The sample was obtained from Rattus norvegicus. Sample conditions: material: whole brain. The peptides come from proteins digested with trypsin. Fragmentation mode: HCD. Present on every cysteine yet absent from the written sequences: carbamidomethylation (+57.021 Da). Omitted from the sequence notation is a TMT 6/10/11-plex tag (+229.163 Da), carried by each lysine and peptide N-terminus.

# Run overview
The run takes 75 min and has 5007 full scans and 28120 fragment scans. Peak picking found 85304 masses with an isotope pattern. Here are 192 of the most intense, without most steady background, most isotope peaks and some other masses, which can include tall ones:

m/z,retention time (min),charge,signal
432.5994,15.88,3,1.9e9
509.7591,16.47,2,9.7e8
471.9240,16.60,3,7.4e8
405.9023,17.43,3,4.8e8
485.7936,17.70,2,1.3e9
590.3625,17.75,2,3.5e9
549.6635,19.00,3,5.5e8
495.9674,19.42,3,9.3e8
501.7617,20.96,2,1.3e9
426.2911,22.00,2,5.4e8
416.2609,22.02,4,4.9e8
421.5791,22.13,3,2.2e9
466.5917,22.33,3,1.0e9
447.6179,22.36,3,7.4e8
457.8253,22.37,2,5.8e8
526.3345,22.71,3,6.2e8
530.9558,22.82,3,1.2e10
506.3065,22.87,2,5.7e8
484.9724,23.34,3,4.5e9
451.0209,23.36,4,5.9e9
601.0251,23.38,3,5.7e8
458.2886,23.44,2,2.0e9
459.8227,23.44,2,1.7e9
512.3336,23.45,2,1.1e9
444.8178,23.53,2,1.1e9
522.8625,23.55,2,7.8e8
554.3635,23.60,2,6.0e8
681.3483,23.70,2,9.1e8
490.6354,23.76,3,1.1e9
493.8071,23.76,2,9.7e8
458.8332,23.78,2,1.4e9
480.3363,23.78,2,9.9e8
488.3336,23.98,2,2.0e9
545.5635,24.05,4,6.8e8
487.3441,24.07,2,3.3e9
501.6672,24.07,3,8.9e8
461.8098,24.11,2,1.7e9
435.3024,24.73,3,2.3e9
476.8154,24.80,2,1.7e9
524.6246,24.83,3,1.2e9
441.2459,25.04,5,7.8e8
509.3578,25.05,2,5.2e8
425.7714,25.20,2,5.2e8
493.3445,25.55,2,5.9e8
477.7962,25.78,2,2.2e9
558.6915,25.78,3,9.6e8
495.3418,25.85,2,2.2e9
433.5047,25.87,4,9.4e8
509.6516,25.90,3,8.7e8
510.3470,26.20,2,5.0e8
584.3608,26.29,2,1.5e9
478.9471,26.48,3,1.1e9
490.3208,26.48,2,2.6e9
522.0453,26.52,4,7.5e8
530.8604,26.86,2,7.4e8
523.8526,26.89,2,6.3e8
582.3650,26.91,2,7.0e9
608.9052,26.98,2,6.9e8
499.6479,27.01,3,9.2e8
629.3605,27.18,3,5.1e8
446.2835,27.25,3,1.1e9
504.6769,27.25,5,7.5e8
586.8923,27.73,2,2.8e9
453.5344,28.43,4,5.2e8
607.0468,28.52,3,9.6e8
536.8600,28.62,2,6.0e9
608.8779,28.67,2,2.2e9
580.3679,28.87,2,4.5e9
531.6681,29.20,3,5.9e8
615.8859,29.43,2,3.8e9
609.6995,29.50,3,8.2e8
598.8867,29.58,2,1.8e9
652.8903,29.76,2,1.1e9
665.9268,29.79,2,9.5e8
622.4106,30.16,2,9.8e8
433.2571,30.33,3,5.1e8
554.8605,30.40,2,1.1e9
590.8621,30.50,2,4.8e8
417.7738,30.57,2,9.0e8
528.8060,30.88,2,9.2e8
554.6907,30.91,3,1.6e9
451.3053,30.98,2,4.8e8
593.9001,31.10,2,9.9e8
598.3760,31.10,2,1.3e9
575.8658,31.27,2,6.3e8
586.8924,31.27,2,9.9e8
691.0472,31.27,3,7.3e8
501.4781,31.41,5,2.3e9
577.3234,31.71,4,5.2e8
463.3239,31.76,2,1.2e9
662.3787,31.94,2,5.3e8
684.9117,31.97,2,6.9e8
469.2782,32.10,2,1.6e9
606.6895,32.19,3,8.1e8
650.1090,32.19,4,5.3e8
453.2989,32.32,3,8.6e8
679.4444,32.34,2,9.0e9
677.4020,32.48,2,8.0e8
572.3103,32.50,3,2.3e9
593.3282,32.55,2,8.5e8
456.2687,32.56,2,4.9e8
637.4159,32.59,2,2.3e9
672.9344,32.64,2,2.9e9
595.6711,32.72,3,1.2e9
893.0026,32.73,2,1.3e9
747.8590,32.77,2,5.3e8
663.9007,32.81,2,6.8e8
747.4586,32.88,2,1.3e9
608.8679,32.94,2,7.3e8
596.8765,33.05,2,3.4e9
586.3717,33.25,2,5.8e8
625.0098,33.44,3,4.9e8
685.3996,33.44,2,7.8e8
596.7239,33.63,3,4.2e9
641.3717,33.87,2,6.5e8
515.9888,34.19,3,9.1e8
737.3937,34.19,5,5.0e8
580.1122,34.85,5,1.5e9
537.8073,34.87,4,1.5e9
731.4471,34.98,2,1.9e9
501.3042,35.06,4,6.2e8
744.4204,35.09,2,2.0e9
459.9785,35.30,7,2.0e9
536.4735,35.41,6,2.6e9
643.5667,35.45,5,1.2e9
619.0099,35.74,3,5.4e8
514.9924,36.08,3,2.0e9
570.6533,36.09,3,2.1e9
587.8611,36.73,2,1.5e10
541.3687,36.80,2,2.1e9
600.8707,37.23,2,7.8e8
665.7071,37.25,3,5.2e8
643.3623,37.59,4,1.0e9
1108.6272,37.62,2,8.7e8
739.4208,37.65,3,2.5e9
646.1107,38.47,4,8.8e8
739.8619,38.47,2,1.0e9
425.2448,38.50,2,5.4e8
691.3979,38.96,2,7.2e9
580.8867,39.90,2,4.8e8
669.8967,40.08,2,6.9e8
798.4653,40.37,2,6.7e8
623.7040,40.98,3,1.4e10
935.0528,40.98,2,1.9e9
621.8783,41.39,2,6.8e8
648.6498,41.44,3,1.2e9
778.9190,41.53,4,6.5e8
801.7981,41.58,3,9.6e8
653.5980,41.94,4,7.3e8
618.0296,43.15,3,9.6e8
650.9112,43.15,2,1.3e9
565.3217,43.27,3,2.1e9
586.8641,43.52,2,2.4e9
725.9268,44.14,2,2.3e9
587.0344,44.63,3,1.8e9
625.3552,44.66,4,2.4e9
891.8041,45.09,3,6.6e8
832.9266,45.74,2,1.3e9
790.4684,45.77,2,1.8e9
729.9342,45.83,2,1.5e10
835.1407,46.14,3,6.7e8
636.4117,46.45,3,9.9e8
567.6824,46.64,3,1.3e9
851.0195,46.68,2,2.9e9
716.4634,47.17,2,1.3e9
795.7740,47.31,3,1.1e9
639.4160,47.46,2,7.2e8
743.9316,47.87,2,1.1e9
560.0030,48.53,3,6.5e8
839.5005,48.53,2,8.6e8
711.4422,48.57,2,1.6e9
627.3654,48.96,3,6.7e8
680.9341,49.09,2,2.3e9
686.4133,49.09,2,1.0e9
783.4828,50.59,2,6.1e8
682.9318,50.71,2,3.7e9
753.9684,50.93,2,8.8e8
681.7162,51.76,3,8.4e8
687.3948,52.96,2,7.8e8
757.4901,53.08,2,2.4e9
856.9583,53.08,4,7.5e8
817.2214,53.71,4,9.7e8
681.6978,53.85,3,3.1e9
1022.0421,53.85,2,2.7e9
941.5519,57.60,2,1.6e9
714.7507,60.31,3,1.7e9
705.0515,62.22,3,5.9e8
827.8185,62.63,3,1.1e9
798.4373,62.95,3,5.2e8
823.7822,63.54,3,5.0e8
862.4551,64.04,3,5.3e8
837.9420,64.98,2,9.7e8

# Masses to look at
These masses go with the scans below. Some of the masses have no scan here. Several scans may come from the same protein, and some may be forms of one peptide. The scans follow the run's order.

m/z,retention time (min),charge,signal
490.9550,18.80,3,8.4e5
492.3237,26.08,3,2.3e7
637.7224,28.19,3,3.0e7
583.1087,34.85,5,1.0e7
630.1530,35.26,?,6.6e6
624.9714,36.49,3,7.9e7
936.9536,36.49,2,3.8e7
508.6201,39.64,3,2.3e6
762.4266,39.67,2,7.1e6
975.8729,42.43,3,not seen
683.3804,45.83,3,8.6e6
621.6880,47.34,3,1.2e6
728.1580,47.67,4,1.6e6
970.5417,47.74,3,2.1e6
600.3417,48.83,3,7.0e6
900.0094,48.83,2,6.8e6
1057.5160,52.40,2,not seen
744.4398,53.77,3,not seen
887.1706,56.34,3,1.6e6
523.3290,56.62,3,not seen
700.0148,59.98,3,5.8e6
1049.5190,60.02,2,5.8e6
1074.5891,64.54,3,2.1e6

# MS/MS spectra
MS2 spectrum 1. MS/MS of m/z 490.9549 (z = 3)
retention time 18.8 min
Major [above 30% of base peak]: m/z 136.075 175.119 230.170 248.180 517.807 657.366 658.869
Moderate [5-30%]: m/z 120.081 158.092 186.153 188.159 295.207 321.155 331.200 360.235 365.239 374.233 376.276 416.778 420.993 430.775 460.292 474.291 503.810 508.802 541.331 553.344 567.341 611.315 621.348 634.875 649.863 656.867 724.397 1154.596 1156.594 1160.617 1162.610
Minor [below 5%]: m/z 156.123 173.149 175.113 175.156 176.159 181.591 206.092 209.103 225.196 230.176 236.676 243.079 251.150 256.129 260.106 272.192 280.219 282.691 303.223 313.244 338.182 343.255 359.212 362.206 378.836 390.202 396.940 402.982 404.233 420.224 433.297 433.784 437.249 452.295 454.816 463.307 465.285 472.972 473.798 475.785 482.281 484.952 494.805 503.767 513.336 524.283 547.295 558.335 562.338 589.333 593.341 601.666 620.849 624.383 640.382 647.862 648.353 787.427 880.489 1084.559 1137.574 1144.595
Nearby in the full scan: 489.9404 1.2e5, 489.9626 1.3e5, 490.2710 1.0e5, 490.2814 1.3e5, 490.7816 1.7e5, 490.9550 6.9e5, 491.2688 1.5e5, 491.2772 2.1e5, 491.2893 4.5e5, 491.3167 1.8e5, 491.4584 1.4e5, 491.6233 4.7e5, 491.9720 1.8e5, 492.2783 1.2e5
Explained peaks:
| m/z | ion |
|---|---|
| 175.119 | y1 +R |
| 338.182 | y2 +Y |
| 437.249 | y3 +V |
| 524.283 | y4 +S |
| 611.315 | y5 +S |
| 724.397 | y6 +I |
| 541.331 | y7^2+ +K |
| 390.202 | b1 +C |
| 374.233 | b2^2+ +K |
| 430.775 | b3^2+ +I |
| 474.291 | b4^2+ +S |
| 517.807 | b5^2+ +S |
| 567.341 | b6^2+ +V |
| 158.092 | y1-NH3 |
| 321.155 | y2-NH3 |
| 420.224 | y3-NH3 |
| 465.285 | b4-H2O^2+ |
| 508.802 | b5-H2O^2+ |
| 558.335 | b6-H2O^2+ |
| 362.206 | a1 |
| 484.952 | precursor-H2O^3+ |
| 136.075 | imm(Y) |
| 230.170 | tag ion |
Candidates:
  CKISSVYR: 0.99

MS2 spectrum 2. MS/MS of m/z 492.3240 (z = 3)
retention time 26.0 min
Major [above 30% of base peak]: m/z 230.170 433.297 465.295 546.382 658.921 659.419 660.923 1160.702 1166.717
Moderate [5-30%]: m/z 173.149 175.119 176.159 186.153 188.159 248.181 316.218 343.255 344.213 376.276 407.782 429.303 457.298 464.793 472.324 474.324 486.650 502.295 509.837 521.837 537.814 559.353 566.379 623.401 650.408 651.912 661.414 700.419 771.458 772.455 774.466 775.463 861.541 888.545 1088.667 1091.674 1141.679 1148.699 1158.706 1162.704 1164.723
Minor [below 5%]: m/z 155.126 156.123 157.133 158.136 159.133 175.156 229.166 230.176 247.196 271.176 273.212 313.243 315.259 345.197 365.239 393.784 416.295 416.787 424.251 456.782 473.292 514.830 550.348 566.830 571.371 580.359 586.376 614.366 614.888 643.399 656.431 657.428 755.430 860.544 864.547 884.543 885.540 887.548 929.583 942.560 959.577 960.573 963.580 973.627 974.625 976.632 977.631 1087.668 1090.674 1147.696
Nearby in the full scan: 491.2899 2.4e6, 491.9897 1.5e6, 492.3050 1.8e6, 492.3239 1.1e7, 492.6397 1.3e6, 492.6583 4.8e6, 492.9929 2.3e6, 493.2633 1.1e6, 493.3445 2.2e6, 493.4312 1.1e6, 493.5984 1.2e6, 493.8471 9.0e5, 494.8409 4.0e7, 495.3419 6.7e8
Explained peaks:
| m/z | ion |
|---|---|
| 376.276 | y1 +K |
| 433.297 | y2 +G |
| 546.382 | y3 +L |
| 661.414 | y4 +D |
| 509.837 | y5^2+ +K |
| 566.379 | y6^2+ +L |
| 344.213 | b1 +N |
| 457.298 | b2 +L |
| 407.782 | b3^2+ +K |
| 929.583 | b4 +D |
| 465.295 | b4^2+ |
| 521.837 | b5^2+ +L |
| 550.348 | b6^2+ +G |
| 643.399 | y4-H2O |
| 456.782 | b4-NH3^2+ |
| 316.218 | a1 |
| 429.303 | a2 |
| 486.650 | precursor-NH3^3+ |
| 586.376 | internal-LKD |
| 230.170 | tag ion |
Candidates:
  NLKDLGK: 0.99

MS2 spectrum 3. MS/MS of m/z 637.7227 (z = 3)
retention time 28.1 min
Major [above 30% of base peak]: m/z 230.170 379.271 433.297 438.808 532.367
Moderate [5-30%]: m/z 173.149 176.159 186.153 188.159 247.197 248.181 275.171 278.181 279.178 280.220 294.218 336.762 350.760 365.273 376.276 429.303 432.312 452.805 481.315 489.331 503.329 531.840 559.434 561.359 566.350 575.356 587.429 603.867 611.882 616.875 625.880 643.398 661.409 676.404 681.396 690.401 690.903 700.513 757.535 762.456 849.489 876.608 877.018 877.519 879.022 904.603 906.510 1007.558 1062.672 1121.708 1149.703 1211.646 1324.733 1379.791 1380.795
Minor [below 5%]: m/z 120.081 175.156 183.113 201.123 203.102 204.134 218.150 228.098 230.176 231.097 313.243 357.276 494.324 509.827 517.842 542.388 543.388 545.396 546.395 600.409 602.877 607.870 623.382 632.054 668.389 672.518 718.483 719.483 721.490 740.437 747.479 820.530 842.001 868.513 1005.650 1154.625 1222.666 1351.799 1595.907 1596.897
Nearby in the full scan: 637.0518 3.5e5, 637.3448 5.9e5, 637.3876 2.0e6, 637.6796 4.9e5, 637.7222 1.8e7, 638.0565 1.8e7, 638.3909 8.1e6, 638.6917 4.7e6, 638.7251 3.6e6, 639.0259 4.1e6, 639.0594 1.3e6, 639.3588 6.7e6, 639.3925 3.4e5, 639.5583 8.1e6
Explained peaks:
| m/z | ion |
|---|---|
| 376.276 | y1 +K |
| 433.297 | y2 +G |
| 532.367 | y3 +V |
| 661.409 | y4 +E |
| 762.456 | y5 +T |
| 849.489 | y6 +S |
| 906.510 | y7 +G |
| 1007.558 | y8 +T |
| 1154.625 | y9 +F |
| 1211.646 | y10 +G |
| 1324.733 | y11 +I |
| 587.429 | b1 +K |
| 294.218 | b1^2+ |
| 700.513 | b2 +I |
| 350.760 | b2^2+ |
| 757.535 | b3 +G |
| 379.271 | b3^2+ |
| 904.603 | b4 +F |
| 452.805 | b4^2+ |
| 1005.650 | b5 +T |
| 503.329 | b5^2+ |
| 1062.672 | b6 +G |
| 531.840 | b6^2+ |
| 1149.703 | b7 +S |
| 575.356 | b7^2+ |
| 625.880 | b8^2+ +T |
| 1379.791 | b9 +E |
| 690.401 | b9^2+ |
| 643.398 | y4-H2O |
| 494.324 | b5-H2O^2+ |
| 566.350 | b7-H2O^2+ |
| 616.875 | b8-H2O^2+ |
| 681.396 | b9-H2O^2+ |
| 559.434 | a1 |
| 672.518 | a2 |
| 876.608 | a4 |
| 1121.708 | a7 |
| 1351.799 | a9 |
| 203.102 | internal-TE-CO |
| 231.097 | internal-TE |
| 120.081 | imm(F) |
| 230.170 | tag ion |
| 690.903 | b9^2+ 13C |
| 1380.795 | b9 13C |
Candidates:
  KIGFTGSTEVGK: 0.99

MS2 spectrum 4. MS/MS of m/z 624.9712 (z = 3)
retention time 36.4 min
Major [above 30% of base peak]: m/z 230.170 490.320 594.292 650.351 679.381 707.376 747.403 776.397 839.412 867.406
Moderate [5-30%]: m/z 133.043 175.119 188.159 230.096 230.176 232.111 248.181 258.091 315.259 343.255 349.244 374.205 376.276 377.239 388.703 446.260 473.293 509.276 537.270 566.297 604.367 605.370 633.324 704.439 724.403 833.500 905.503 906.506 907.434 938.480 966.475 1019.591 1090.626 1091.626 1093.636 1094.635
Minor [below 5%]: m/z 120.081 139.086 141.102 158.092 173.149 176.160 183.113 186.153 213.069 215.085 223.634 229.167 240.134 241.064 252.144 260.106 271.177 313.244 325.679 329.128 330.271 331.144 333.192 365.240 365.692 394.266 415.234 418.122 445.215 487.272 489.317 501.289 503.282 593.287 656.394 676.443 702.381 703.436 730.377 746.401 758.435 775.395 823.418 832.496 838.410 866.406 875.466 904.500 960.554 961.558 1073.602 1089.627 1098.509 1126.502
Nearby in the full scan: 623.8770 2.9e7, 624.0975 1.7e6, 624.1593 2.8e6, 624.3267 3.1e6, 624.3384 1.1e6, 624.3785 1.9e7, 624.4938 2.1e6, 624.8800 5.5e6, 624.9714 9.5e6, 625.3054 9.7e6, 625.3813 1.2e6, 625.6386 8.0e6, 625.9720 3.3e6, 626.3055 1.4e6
Explained peaks:
| m/z | ion |
|---|---|
| 376.276 | y1 +K |
| 490.320 | y2 +N |
| 650.351 | y3 +C |
| 325.679 | y3^2+ |
| 747.403 | y4 +P |
| 374.205 | y4^2+ |
| 907.434 | y5 +C |
| 377.239 | b1 +F |
| 537.270 | b2 +C |
| 594.292 | b3 +G |
| 707.376 | b4 +L |
| 867.406 | b5 +C |
| 966.475 | b6 +V |
| 1126.502 | b7 +C |
| 473.293 | y2-NH3 |
| 633.324 | y3-NH3 |
| 730.377 | y4-NH3 |
| 365.692 | y4-NH3^2+ |
| 349.244 | a1 |
| 509.276 | a2 |
| 566.297 | a3 |
| 679.381 | a4 |
| 839.412 | a5 |
| 938.480 | a6 |
| 1098.509 | a7 |
| 230.096 | internal-CP-CO |
| 232.111 | internal-CV-CO |
| 258.091 | internal-CP |
| 260.106 | internal-CV |
| 331.144 | internal-CGL |
| 418.122 | internal-CPC |
| 120.081 | imm(F) |
| 133.043 | imm(C(cam)) |
| 230.170 | tag ion |
Candidates:
  FCGLCVCPCNK: 0.99

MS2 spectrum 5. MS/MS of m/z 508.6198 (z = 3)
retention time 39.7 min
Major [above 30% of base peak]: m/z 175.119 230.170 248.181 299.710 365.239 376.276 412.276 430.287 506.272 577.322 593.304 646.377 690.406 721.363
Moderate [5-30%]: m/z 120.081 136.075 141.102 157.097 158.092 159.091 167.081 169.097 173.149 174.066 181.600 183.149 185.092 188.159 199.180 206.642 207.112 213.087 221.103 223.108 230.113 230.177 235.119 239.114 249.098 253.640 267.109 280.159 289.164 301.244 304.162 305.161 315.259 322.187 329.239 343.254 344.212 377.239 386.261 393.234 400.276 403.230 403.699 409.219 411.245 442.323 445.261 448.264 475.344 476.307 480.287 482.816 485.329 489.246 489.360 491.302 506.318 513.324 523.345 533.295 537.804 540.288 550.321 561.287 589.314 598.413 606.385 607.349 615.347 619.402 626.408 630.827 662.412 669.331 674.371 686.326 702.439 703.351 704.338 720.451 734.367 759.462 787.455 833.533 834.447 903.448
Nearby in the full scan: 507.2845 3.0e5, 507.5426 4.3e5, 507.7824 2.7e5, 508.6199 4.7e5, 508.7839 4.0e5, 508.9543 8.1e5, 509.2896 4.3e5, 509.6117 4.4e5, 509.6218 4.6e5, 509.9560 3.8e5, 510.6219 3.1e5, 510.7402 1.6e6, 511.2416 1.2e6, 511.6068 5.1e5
Explained peaks:
| m/z | ion |
|---|---|
| 175.119 | y1 +R |
| 322.187 | y2 +F |
| 409.219 | y3 +S |
| 506.272 | y4 +P |
| 253.640 | y4^2+ |
| 593.304 | y5 +S |
| 721.363 | y6 +Q |
| 834.447 | y7 +L |
| 329.239 | b1 +V |
| 430.287 | b2 +T |
| 577.322 | b3 +M[+15.9949] |
| 690.406 | b4 +I |
| 158.092 | y1-NH3 |
| 305.161 | y2-NH3 |
| 489.246 | y4-NH3 |
| 703.351 | y6-H2O |
| 704.338 | y6-NH3 |
| 412.276 | b2-H2O |
| 513.324 | b3-CH4SO |
| 626.408 | b4-CH4SO |
| 301.244 | a1 |
| 662.412 | a4 |
| 120.081 | imm(F) |
| 230.170 | tag ion |
Candidates:
  VTM[+15.9949]ILQSPSFR: 0.99

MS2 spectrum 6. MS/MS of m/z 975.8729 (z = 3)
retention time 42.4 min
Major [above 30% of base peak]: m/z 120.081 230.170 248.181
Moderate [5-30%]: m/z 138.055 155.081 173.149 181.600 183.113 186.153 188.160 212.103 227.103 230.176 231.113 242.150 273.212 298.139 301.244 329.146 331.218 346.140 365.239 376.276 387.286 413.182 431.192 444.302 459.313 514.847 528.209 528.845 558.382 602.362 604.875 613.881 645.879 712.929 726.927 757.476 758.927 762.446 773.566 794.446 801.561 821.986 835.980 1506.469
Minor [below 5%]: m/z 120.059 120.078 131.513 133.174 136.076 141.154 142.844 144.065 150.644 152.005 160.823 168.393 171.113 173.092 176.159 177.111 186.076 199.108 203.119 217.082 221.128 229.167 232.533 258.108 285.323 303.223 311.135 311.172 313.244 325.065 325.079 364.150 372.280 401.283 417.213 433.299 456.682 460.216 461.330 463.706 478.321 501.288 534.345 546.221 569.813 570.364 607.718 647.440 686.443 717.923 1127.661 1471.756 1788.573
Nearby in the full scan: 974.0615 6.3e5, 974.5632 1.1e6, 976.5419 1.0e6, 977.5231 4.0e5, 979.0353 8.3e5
Explained peaks:
| m/z | ion |
|---|---|
| 376.276 | y1 +K |
| 331.218 | b1 +T |
| 444.302 | b2 +L |
| 801.561 | b3 +K |
| 401.283 | b3^2+ |
| 478.321 | b5^2+ +PG |
| 528.845 | b6^2+ +T |
| 602.362 | b7^2+ +M[+15.9949] |
| 645.879 | b8^2+ +S |
| 758.927 | b10^2+ +PE |
| 794.446 | b11^2+ +A |
| 459.313 | y2-CH4SO |
| 558.382 | y3-CH4SO |
| 686.443 | y4-CH4SO |
| 757.476 | y5-CH4SO |
| 1127.661 | y8-CH4SO |
| 303.223 | a1 |
| 773.566 | a3 |
| 120.081 | imm(F) |
| 230.170 | tag ion |
Candidates:
  TLKPGTM[+15.9949]SPEAFLQEAQVM[+15.9949]K: 0.99

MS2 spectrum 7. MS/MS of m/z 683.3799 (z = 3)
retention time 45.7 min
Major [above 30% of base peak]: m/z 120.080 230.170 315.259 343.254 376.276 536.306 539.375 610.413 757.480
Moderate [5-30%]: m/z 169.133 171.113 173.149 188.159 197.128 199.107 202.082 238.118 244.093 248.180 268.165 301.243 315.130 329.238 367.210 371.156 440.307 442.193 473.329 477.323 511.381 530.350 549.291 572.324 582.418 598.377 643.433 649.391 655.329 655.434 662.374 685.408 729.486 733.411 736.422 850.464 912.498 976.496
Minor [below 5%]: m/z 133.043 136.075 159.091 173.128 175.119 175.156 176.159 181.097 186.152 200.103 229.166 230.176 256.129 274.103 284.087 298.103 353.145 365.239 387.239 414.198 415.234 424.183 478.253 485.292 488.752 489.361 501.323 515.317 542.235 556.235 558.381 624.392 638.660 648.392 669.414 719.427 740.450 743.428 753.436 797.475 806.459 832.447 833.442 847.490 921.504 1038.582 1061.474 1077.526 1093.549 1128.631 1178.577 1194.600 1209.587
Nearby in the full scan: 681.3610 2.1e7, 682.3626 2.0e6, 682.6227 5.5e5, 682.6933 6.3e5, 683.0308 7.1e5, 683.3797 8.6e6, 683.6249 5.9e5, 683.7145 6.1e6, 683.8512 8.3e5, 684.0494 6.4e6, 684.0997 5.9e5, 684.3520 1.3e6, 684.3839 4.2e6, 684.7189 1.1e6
Explained peaks:
| m/z | ion |
|---|---|
| 376.276 | y1 +K |
| 536.306 | y2 +C |
| 649.391 | y3 +L |
| 736.422 | y4 +S |
| 850.464 | y5 +N |
| 921.504 | y6 +A |
| 1093.549 | y8 +GD |
| 1194.600 | y9 +T |
| 343.254 | b1 +I |
| 440.307 | b2 +P |
| 539.375 | b3 +V |
| 610.413 | b4 +A |
| 757.480 | b5 +F |
| 832.447 | y5-H2O |
| 833.442 | y5-NH3 |
| 315.259 | a1 |
| 511.381 | a3 |
| 582.418 | a4 |
| 729.486 | a5 |
| 169.133 | internal-PV-CO |
| 171.113 | internal-VA |
| 181.097 | internal-PT-H2O |
| 197.128 | internal-PV |
| 199.107 | internal-PT |
| 202.082 | internal-NS |
| 238.118 | internal-PTG-H2O |
| 244.093 | internal-GDA |
| 256.129 | internal-PTG |
| 268.165 | internal-PVA |
| 274.103 | internal-TGD |
| 371.156 | internal-PTGD |
| 415.234 | internal-PVAF |
| 442.193 | internal-PTGDA |
| 556.235 | internal-PTGDAN |
| 120.080 | imm(F) |
| 133.043 | imm(C(cam)) |
| 230.170 | tag ion |
Candidates:
  IPVAFPTGDANSLCK: 0.99

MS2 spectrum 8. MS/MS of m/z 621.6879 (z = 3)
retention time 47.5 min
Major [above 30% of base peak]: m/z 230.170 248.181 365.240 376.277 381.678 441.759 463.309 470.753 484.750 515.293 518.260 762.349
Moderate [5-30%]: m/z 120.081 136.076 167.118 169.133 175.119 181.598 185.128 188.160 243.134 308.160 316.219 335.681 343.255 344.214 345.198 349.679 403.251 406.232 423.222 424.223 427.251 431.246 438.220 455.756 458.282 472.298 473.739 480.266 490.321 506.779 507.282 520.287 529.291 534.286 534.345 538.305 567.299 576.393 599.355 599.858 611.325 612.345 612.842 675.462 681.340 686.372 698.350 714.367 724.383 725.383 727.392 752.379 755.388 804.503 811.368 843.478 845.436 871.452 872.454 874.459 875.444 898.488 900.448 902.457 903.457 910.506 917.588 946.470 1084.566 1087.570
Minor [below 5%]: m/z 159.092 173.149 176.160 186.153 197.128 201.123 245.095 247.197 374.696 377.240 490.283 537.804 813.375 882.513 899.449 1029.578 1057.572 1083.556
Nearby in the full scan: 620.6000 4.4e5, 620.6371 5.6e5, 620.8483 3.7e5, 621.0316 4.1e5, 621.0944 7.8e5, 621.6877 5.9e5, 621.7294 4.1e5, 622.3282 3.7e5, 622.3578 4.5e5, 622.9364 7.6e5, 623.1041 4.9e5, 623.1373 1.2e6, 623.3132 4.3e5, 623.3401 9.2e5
Explained peaks:
| m/z | ion |
|---|---|
| 376.277 | y1 +K |
| 463.309 | y2 +S |
| 576.393 | y3 +L |
| 675.462 | y4 +V |
| 804.503 | y5 +E |
| 917.588 | y6 +L |
| 518.260 | b3 +AGC |
| 762.349 | b5 +PM[+15.9949] |
| 946.470 | b7 +LA |
| 698.350 | b5-CH4SO |
| 230.170 | tag ion |
Candidates:
  AGCPM[+15.9949]LALEVLSK: 0.99

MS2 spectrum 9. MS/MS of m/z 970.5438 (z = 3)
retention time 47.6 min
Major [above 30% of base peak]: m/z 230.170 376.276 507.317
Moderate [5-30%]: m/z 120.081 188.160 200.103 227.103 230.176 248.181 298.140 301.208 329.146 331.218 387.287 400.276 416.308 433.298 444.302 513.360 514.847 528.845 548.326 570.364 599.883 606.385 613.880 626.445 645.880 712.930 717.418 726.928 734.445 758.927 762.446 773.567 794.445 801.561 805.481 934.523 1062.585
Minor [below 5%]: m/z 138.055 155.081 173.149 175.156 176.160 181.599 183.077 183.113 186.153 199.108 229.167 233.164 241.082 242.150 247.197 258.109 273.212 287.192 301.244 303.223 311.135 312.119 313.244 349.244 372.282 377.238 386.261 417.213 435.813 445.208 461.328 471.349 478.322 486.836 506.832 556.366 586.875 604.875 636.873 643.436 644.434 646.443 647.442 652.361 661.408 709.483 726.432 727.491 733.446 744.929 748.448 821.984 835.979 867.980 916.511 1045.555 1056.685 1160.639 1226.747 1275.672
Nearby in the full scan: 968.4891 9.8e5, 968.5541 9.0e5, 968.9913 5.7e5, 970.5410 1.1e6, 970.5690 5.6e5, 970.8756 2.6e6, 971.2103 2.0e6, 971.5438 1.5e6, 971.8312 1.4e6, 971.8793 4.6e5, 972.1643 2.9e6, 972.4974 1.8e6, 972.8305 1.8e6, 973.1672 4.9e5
Relative to scan 6, the neutral mass is about 15.99 Da lighter. Shared peaks include that scan's b2, b3, b5^2+, b6^2+, b8^2+, b10^2+, b11^2+ and y1.
Explained peaks:
| m/z | ion |
|---|---|
| 376.276 | y1 +K |
| 507.317 | y2 +M |
| 606.385 | y3 +V |
| 734.445 | y4 +Q |
| 805.481 | y5 +A |
| 934.523 | y6 +E |
| 1062.585 | y7 +Q |
| 331.218 | b1 +T |
| 444.302 | b2 +L |
| 801.561 | b3 +K |
| 478.322 | b5^2+ +PG |
| 1056.685 | b6 +T |
| 528.845 | b6^2+ |
| 645.880 | b8^2+ +M[+15.9949]S |
| 758.927 | b10^2+ +PE |
| 794.445 | b11^2+ +A |
| 867.980 | b12^2+ +F |
| 717.418 | y4-NH3 |
| 916.511 | y6-H2O |
| 1045.555 | y7-NH3 |
| 1226.747 | b8-CH4SO |
| 636.873 | b8-H2O^2+ |
| 303.223 | a1 |
| 416.308 | a2 |
| 773.567 | a3 |
| 298.140 | internal-PEA |
| 311.135 | internal-QEA-H2O |
| 329.146 | internal-QEA |
| 445.208 | internal-PEAF |
| 120.081 | imm(F) |
| 230.170 | tag ion |
Candidates:
  TLKPGTM[+15.9949]SPEAFLQEAQVMK: 0.99

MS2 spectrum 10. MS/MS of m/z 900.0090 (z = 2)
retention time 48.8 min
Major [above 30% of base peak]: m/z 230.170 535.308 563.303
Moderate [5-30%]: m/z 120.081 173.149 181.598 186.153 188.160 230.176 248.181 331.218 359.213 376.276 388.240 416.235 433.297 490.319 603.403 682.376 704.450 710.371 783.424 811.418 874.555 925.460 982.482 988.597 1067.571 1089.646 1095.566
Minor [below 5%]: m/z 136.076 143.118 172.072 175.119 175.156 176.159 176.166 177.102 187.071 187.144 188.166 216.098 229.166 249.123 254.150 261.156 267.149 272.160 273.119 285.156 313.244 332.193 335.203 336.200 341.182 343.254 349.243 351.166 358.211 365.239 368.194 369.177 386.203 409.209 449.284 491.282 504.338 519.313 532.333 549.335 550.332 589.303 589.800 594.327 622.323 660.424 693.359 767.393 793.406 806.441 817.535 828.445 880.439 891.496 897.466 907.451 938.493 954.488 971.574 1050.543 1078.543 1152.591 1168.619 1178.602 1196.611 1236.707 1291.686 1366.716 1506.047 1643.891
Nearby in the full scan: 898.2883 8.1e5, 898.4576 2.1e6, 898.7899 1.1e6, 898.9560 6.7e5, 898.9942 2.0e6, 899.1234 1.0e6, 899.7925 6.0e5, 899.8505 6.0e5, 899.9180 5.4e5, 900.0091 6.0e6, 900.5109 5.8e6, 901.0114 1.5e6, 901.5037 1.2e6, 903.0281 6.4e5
Explained peaks:
| m/z | ion |
|---|---|
| 376.276 | y1 +K |
| 433.297 | y2 +G |
| 490.319 | y3 +G |
| 603.403 | y4 +L |
| 704.450 | y5 +T |
| 817.535 | y6 +L |
| 874.555 | y7 +G |
| 988.597 | y8 +N |
| 1089.646 | y9 +T |
| 1236.707 | y10 +F |
| 359.213 | b1 +E |
| 416.235 | b2 +G |
| 563.303 | b3 +F |
| 710.371 | b4 +F |
| 811.418 | b5 +T |
| 925.460 | b6 +N |
| 982.482 | b7 +G |
| 1095.566 | b8 +L |
| 1196.611 | b9 +T |
| 1366.716 | b11 +LG |
| 971.574 | y8-NH3 |
| 793.406 | b5-H2O |
| 907.451 | b6-H2O |
| 1078.543 | b8-NH3 |
| 1178.602 | b9-H2O |
| 1291.686 | b10-H2O |
| 331.218 | a1 |
| 388.240 | a2 |
| 535.308 | a3 |
| 682.376 | a4 |
| 783.424 | a5 |
| 897.466 | a6 |
| 954.488 | a7 |
| 1067.571 | a8 |
| 1168.619 | a9 |
| 891.496 | precursor-NH3^2+ |
| 172.072 | internal-NG |
| 216.098 | internal-TN |
| 249.123 | internal-FT |
| 254.150 | internal-GLT-H2O |
| 272.160 | internal-GLT |
| 273.119 | internal-TNG |
| 285.156 | internal-NGL |
| 386.203 | internal-TNGL |
| 120.081 | imm(F) |
| 230.170 | tag ion |
Candidates:
  EGFFTNGLTLGGK: 0.99

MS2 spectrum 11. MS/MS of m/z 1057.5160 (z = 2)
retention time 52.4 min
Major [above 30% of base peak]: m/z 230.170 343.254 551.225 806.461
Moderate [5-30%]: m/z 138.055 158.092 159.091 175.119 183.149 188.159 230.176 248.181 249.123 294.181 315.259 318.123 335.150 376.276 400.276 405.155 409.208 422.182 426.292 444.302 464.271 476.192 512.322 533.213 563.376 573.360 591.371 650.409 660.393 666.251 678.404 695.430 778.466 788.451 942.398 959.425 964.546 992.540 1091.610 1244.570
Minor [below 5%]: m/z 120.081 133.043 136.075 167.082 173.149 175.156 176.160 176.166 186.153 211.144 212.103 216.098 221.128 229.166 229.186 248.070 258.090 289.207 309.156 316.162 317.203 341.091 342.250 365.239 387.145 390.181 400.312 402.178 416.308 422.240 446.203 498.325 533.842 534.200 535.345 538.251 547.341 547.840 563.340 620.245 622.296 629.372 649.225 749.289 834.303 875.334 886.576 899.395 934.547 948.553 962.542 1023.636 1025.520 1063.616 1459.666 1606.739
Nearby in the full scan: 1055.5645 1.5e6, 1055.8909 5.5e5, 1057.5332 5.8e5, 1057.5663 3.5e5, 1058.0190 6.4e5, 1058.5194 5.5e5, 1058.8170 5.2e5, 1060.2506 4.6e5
Explained peaks:
| m/z | ion |
|---|---|
| 175.119 | y1 +R |
| 335.150 | y2 +C |
| 422.182 | y3 +S |
| 551.225 | y4 +E |
| 666.251 | y5 +D |
| 343.254 | b1 +I |
| 444.302 | b2 +T |
| 591.371 | b3 +F |
| 678.404 | b4 +S |
| 806.461 | b5 +Q |
| 992.540 | b6 +W |
| 1091.610 | b7 +V |
| 158.092 | y1-NH3 |
| 318.123 | y2-NH3 |
| 405.155 | y3-NH3 |
| 533.213 | y4-H2O |
| 534.200 | y4-NH3 |
| 649.225 | y5-NH3 |
| 749.289 | y6-CH4SO |
| 959.425 | y8-CH4SO |
| 1244.570 | y10-CH4SO |
| 1459.666 | y12-CH4SO |
| 1606.739 | y13-CH4SO |
| 426.292 | b2-H2O |
| 573.360 | b3-H2O |
| 660.393 | b4-H2O |
| 788.451 | b5-H2O |
| 315.259 | a1 |
| 416.308 | a2 |
| 563.376 | a3 |
| 650.409 | a4 |
| 778.466 | a5 |
| 964.546 | a6 |
| 1063.616 | a7 |
| 1025.520 | precursor-CH4SO^2+ |
| 183.149 | internal-PL-CO |
| 211.144 | internal-PL |
| 216.098 | internal-SQ |
| 221.128 | internal-TF-CO |
| 248.070 | internal-SC |
| 249.123 | internal-TF |
| 402.178 | internal-SQW |
| 120.081 | imm(F) |
| 133.043 | imm(C(cam)) |
| 159.091 | imm(W) |
| 230.170 | tag ion |
Candidates:
  ITFSQWVPLM[+15.9949]DESCR: 0.99

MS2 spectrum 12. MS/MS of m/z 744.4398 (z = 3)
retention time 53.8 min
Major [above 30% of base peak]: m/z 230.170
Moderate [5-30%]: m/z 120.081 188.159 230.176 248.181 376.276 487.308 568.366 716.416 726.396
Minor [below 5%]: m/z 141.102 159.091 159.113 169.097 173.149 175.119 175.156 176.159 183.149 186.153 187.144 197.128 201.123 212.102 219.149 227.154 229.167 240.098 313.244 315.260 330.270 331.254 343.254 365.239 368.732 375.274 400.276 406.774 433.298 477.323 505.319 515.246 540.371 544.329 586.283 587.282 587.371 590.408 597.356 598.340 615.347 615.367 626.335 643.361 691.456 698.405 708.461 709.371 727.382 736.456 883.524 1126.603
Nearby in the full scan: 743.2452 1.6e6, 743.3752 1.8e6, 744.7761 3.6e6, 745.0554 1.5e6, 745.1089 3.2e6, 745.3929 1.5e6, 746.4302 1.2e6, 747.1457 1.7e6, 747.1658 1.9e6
Explained peaks:
| m/z | ion |
|---|---|
| 376.276 | y1 +K |
| 477.323 | y2 +T |
| 590.408 | y3 +I |
| 691.456 | y4 +T |
| 343.254 | b1 +I |
| 400.276 | b2 +G |
| 568.366 | b4 +PA |
| 736.456 | b6 +PA |
| 883.524 | b7 +F |
| 1126.603 | b10 +AGD |
| 315.260 | a1 |
| 540.371 | a4 |
| 708.461 | a6 |
| 120.081 | imm(F) |
| 230.170 | tag ion |
Candidates:
  IGPAPAFAGDTISLTITK: 0.99

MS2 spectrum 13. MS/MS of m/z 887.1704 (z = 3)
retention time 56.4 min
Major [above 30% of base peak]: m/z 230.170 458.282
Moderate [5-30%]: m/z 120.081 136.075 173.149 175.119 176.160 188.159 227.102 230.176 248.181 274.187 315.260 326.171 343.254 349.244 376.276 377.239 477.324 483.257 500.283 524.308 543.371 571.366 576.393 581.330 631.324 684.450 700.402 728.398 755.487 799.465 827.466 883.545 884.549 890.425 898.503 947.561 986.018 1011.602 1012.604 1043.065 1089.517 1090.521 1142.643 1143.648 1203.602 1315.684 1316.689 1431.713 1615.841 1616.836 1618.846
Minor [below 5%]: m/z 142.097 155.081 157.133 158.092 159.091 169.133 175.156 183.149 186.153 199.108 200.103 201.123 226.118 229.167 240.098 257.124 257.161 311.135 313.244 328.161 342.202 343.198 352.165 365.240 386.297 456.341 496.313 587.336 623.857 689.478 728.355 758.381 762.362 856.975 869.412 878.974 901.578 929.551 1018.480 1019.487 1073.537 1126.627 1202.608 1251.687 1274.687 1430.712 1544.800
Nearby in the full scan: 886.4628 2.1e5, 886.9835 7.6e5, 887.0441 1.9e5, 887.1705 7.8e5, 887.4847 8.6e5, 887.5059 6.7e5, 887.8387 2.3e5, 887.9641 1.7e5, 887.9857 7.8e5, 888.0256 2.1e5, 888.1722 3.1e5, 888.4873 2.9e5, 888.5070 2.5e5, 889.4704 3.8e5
Explained peaks:
| m/z | ion |
|---|---|
| 376.276 | y1 +K |
| 477.324 | y2 +T |
| 576.393 | y3 +V |
| 689.478 | y4 +L |
| 947.561 | y6 +EE |
| 377.239 | b1 +F |
| 524.308 | b2 +F |
| 581.330 | b3 +G |
| 728.398 | b4 +F |
| 827.466 | b5 +V |
| 898.503 | b6 +A |
| 799.465 | b10^2+ |
| 856.975 | b11^2+ +D |
| 986.018 | b13^2+ +EE |
| 929.551 | y6-H2O |
| 349.244 | a1 |
| 496.313 | a2 |
| 700.402 | a4 |
| 120.081 | imm(F) |
| 230.170 | tag ion |
Candidates:
  FFGFVALNKDDEELVTK: 0.99
Looks chimeric with: LDLIAQQMMPEVR, 2+, precursor 886.98. Ions: y1 175.119, y2 274.187, b2 458.282, y4 500.283, b3 571.366, y5 631.324, b4 684.450, b5 755.487, y6 762.362, b6 883.545, y7 890.425, b7 1011.602, y8 1018.480, y9 1089.517, b8 1142.643, y10 1202.608, y11 1315.684, y12 1430.712

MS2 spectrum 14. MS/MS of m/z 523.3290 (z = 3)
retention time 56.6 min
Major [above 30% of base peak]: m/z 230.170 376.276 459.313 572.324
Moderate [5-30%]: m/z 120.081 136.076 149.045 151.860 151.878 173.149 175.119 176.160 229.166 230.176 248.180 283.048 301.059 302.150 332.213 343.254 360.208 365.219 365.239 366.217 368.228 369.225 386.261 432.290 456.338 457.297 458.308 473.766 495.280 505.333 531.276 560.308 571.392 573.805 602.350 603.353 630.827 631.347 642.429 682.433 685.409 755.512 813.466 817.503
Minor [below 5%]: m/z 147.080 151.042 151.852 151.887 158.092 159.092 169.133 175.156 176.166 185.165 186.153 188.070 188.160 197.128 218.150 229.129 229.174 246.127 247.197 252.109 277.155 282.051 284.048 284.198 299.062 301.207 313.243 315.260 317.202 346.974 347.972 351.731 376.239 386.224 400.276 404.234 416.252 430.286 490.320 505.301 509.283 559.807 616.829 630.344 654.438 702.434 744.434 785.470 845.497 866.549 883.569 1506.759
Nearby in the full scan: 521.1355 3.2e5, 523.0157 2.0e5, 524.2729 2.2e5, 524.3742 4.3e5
Explained peaks:
| m/z | ion |
|---|---|
| 175.119 | y1 +R |
| 458.308 | y4 +VIA |
| 571.392 | y5 +L |
| 642.429 | y6 +A |
| 755.512 | y7 +L |
| 883.569 | y8 +Q |
| 343.254 | b1 +L |
| 457.297 | b2 +N |
| 572.324 | b3 +D |
| 685.409 | b4 +I |
| 813.466 | b5 +Q |
| 158.092 | y1-NH3 |
| 229.129 | y2-NH3 |
| 866.549 | y8-NH3 |
| 490.320 | y9-NH3^2+ |
| 315.260 | a1 |
| 785.470 | a5 |
| 230.170 | tag ion |
Candidates:
  LNDIQLALVIAR: 0.99

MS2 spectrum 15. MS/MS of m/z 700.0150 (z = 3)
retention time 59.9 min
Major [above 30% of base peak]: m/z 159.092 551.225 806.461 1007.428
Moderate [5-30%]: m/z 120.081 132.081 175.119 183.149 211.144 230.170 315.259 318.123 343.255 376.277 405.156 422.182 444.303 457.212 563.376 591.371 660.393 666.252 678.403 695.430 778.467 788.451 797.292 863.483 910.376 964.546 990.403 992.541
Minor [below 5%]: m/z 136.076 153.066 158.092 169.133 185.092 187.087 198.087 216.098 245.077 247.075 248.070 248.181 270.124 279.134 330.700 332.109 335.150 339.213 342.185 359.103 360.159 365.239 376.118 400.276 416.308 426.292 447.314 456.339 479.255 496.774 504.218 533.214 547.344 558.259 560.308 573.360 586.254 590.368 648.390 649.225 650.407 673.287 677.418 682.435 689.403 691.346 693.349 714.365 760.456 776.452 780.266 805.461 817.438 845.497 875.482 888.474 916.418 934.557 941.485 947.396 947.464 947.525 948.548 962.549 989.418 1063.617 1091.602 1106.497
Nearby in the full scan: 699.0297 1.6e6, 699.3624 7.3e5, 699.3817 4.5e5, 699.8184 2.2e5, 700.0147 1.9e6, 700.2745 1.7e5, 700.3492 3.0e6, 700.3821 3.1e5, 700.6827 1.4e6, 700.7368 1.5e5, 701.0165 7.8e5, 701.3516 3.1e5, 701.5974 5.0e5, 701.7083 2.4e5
Compared with scan 11, the neutral mass is about 15.99 Da lighter. Shared peaks include scan 11's b5, b6, b7, y1, y2, y3, y4 and y5.
Explained peaks:
| m/z | ion |
|---|---|
| 175.119 | y1 +R |
| 335.150 | y2 +C |
| 422.182 | y3 +S |
| 551.225 | y4 +E |
| 666.252 | y5 +D |
| 797.292 | y6 +M |
| 910.376 | y7 +L |
| 1007.428 | y8 +P |
| 504.218 | y8^2+ |
| 1106.497 | y9 +V |
| 343.255 | b1 +I |
| 444.303 | b2 +T |
| 591.371 | b3 +F |
| 678.403 | b4 +S |
| 806.461 | b5 +Q |
| 992.541 | b6 +W |
| 1091.602 | b7 +V |
| 158.092 | y1-NH3 |
| 318.123 | y2-NH3 |
| 405.156 | y3-NH3 |
| 533.214 | y4-H2O |
| 649.225 | y5-NH3 |
| 780.266 | y6-NH3 |
| 989.418 | y8-H2O |
| 990.403 | y8-NH3 |
| 426.292 | b2-H2O |
| 573.360 | b3-H2O |
| 660.393 | b4-H2O |
| 788.451 | b5-H2O |
| 315.259 | a1 |
| 416.308 | a2 |
| 563.376 | a3 |
| 650.407 | a4 |
| 778.467 | a5 |
| 964.546 | a6 |
| 1063.617 | a7 |
| 183.149 | internal-PL-CO |
| 198.087 | internal-SQ-H2O |
| 211.144 | internal-PL |
| 216.098 | internal-SQ |
| 245.077 | internal-DE |
| 247.075 | internal-MD |
| 248.070 | internal-SC |
| 332.109 | internal-DES |
| 342.185 | internal-PLM |
| 360.159 | internal-LMD |
| 376.118 | internal-MDE |
| 457.212 | internal-PLMD |
| 586.254 | internal-PLMDE |
| 673.287 | internal-PLMDES |
| 120.081 | imm(F) |
| 159.092 | imm(W) |
| 230.170 | tag ion |
Candidates:
  ITFSQWVPLMDESCR: 0.99

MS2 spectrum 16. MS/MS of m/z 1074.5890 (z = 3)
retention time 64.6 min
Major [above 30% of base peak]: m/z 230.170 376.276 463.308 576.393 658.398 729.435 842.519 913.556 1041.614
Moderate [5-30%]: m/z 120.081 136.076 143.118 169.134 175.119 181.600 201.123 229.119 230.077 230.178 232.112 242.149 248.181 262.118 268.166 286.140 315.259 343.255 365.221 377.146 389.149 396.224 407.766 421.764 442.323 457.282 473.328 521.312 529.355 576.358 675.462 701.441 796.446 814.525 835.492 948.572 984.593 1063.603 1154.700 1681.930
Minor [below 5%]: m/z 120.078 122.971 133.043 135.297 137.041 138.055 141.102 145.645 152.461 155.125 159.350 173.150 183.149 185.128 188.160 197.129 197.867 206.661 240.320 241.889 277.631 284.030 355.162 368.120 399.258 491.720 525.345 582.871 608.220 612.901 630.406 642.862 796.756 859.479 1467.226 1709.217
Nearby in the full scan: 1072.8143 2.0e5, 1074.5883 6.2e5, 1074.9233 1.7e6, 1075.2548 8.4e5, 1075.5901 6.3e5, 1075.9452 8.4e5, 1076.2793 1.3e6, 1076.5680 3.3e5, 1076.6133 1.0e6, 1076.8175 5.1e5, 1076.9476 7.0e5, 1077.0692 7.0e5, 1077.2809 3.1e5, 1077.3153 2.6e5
Explained peaks:
| m/z | ion |
|---|---|
| 376.276 | y1 +K |
| 463.308 | y2 +S |
| 576.393 | y3 +I |
| 675.462 | y4 +V |
| 835.492 | y5 +C |
| 948.572 | y6 +L |
| 1063.603 | y7 +D |
| 343.255 | b1 +L |
| 442.323 | b2 +V |
| 529.355 | b3 +S |
| 658.398 | b4 +E |
| 729.435 | b5 +A |
| 842.519 | b6 +I |
| 913.556 | b7 +A |
| 984.593 | b8 +A |
| 1041.614 | b9 +G |
| 1154.700 | b10 +I |
| 315.259 | a1 |
| 630.406 | a4 |
| 701.441 | a5 |
| 814.525 | a6 |
| 185.128 | internal-AI |
| 201.123 | internal-IS |
| 229.119 | internal-DL |
| 230.077 | internal-ND |
| 242.149 | internal-AGI |
| 262.118 | internal-FN |
| 286.140 | internal-DLG |
| 377.146 | internal-FND |
| 389.149 | internal-DLC |
| 120.081 | imm(F) |
| 133.043 | imm(C(cam)) |
| 230.170 | tag ion |
Candidates:
  LVSEAIAAGIFNDLGSGSNIDLCVISK: 0.99

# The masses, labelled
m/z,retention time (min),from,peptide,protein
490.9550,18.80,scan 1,CKISSVYR,Add2
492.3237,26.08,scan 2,NLKDLGK,a variant or close relative of Snap25
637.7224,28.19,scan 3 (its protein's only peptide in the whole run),KIGFTGSTEVGK,Aldh1l1 (rests on one peptide)
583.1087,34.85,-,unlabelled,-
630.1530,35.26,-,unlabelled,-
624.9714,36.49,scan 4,FCGLCVCPCNK,Snap25
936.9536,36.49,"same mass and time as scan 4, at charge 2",FCGLCVCPCNK,Snap25
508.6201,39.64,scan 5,VTM[+15.9949]ILQSPSFR,Add2
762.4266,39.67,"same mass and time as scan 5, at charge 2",VTM[+15.9949]ILQSPSFR,Add2
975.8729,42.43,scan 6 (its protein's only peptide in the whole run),TLKPGTM[+15.9949]SPEAFLQEAQVM[+15.9949]K,Src (rests on one peptide)
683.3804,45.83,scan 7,IPVAFPTGDANSLCK,Dmxl1
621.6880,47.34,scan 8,AGCPM[+15.9949]LALEVLSK,Dmxl1
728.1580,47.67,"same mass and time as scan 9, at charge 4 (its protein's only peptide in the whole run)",TLKPGTM[+15.9949]SPEAFLQEAQVMK,Src (rests on one peptide)
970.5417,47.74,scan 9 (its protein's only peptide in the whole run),TLKPGTM[+15.9949]SPEAFLQEAQVMK,Src (rests on one peptide)
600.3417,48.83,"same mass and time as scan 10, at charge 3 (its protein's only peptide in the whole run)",EGFFTNGLTLGGK,Pfn2 (rests on one peptide)
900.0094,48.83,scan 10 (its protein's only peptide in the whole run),EGFFTNGLTLGGK,Pfn2 (rests on one peptide)
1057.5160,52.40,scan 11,ITFSQWVPLM[+15.9949]DESCR,Ephx2
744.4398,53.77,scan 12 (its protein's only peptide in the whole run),IGPAPAFAGDTISLTITK,Fbln2 (rests on one peptide)
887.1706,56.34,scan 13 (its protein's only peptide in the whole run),FFGFVALNKDDEELVTK,Calhm2 (rests on one peptide)
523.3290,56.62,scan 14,LNDIQLALVIAR,Dmxl1
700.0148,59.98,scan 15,ITFSQWVPLMDESCR,Ephx2
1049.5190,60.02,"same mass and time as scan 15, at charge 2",ITFSQWVPLMDESCR,Ephx2
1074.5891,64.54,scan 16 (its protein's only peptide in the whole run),LVSEAIAAGIFNDLGSGSNIDLCVISK,Psmb7 (rests on one peptide)

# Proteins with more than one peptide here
- Scans 1 and 5: 2 peptides of Beta-adducin (Add2, Q05764). These scans cover residues 54-64 and 135-142 of its 725 residues.
- Scans 2 and 4: 2 peptides of Synaptosomal-associated protein 25 (Snap25, P60881) or of its close relatives.
- Scans 7, 8 and 14: 3 peptides of DmX-like protein 1 (Dmxl1, A0A8I5ZU67). These scans cover residues 530-544, 1718-1729 and 1869-1881 of its 3064 residues.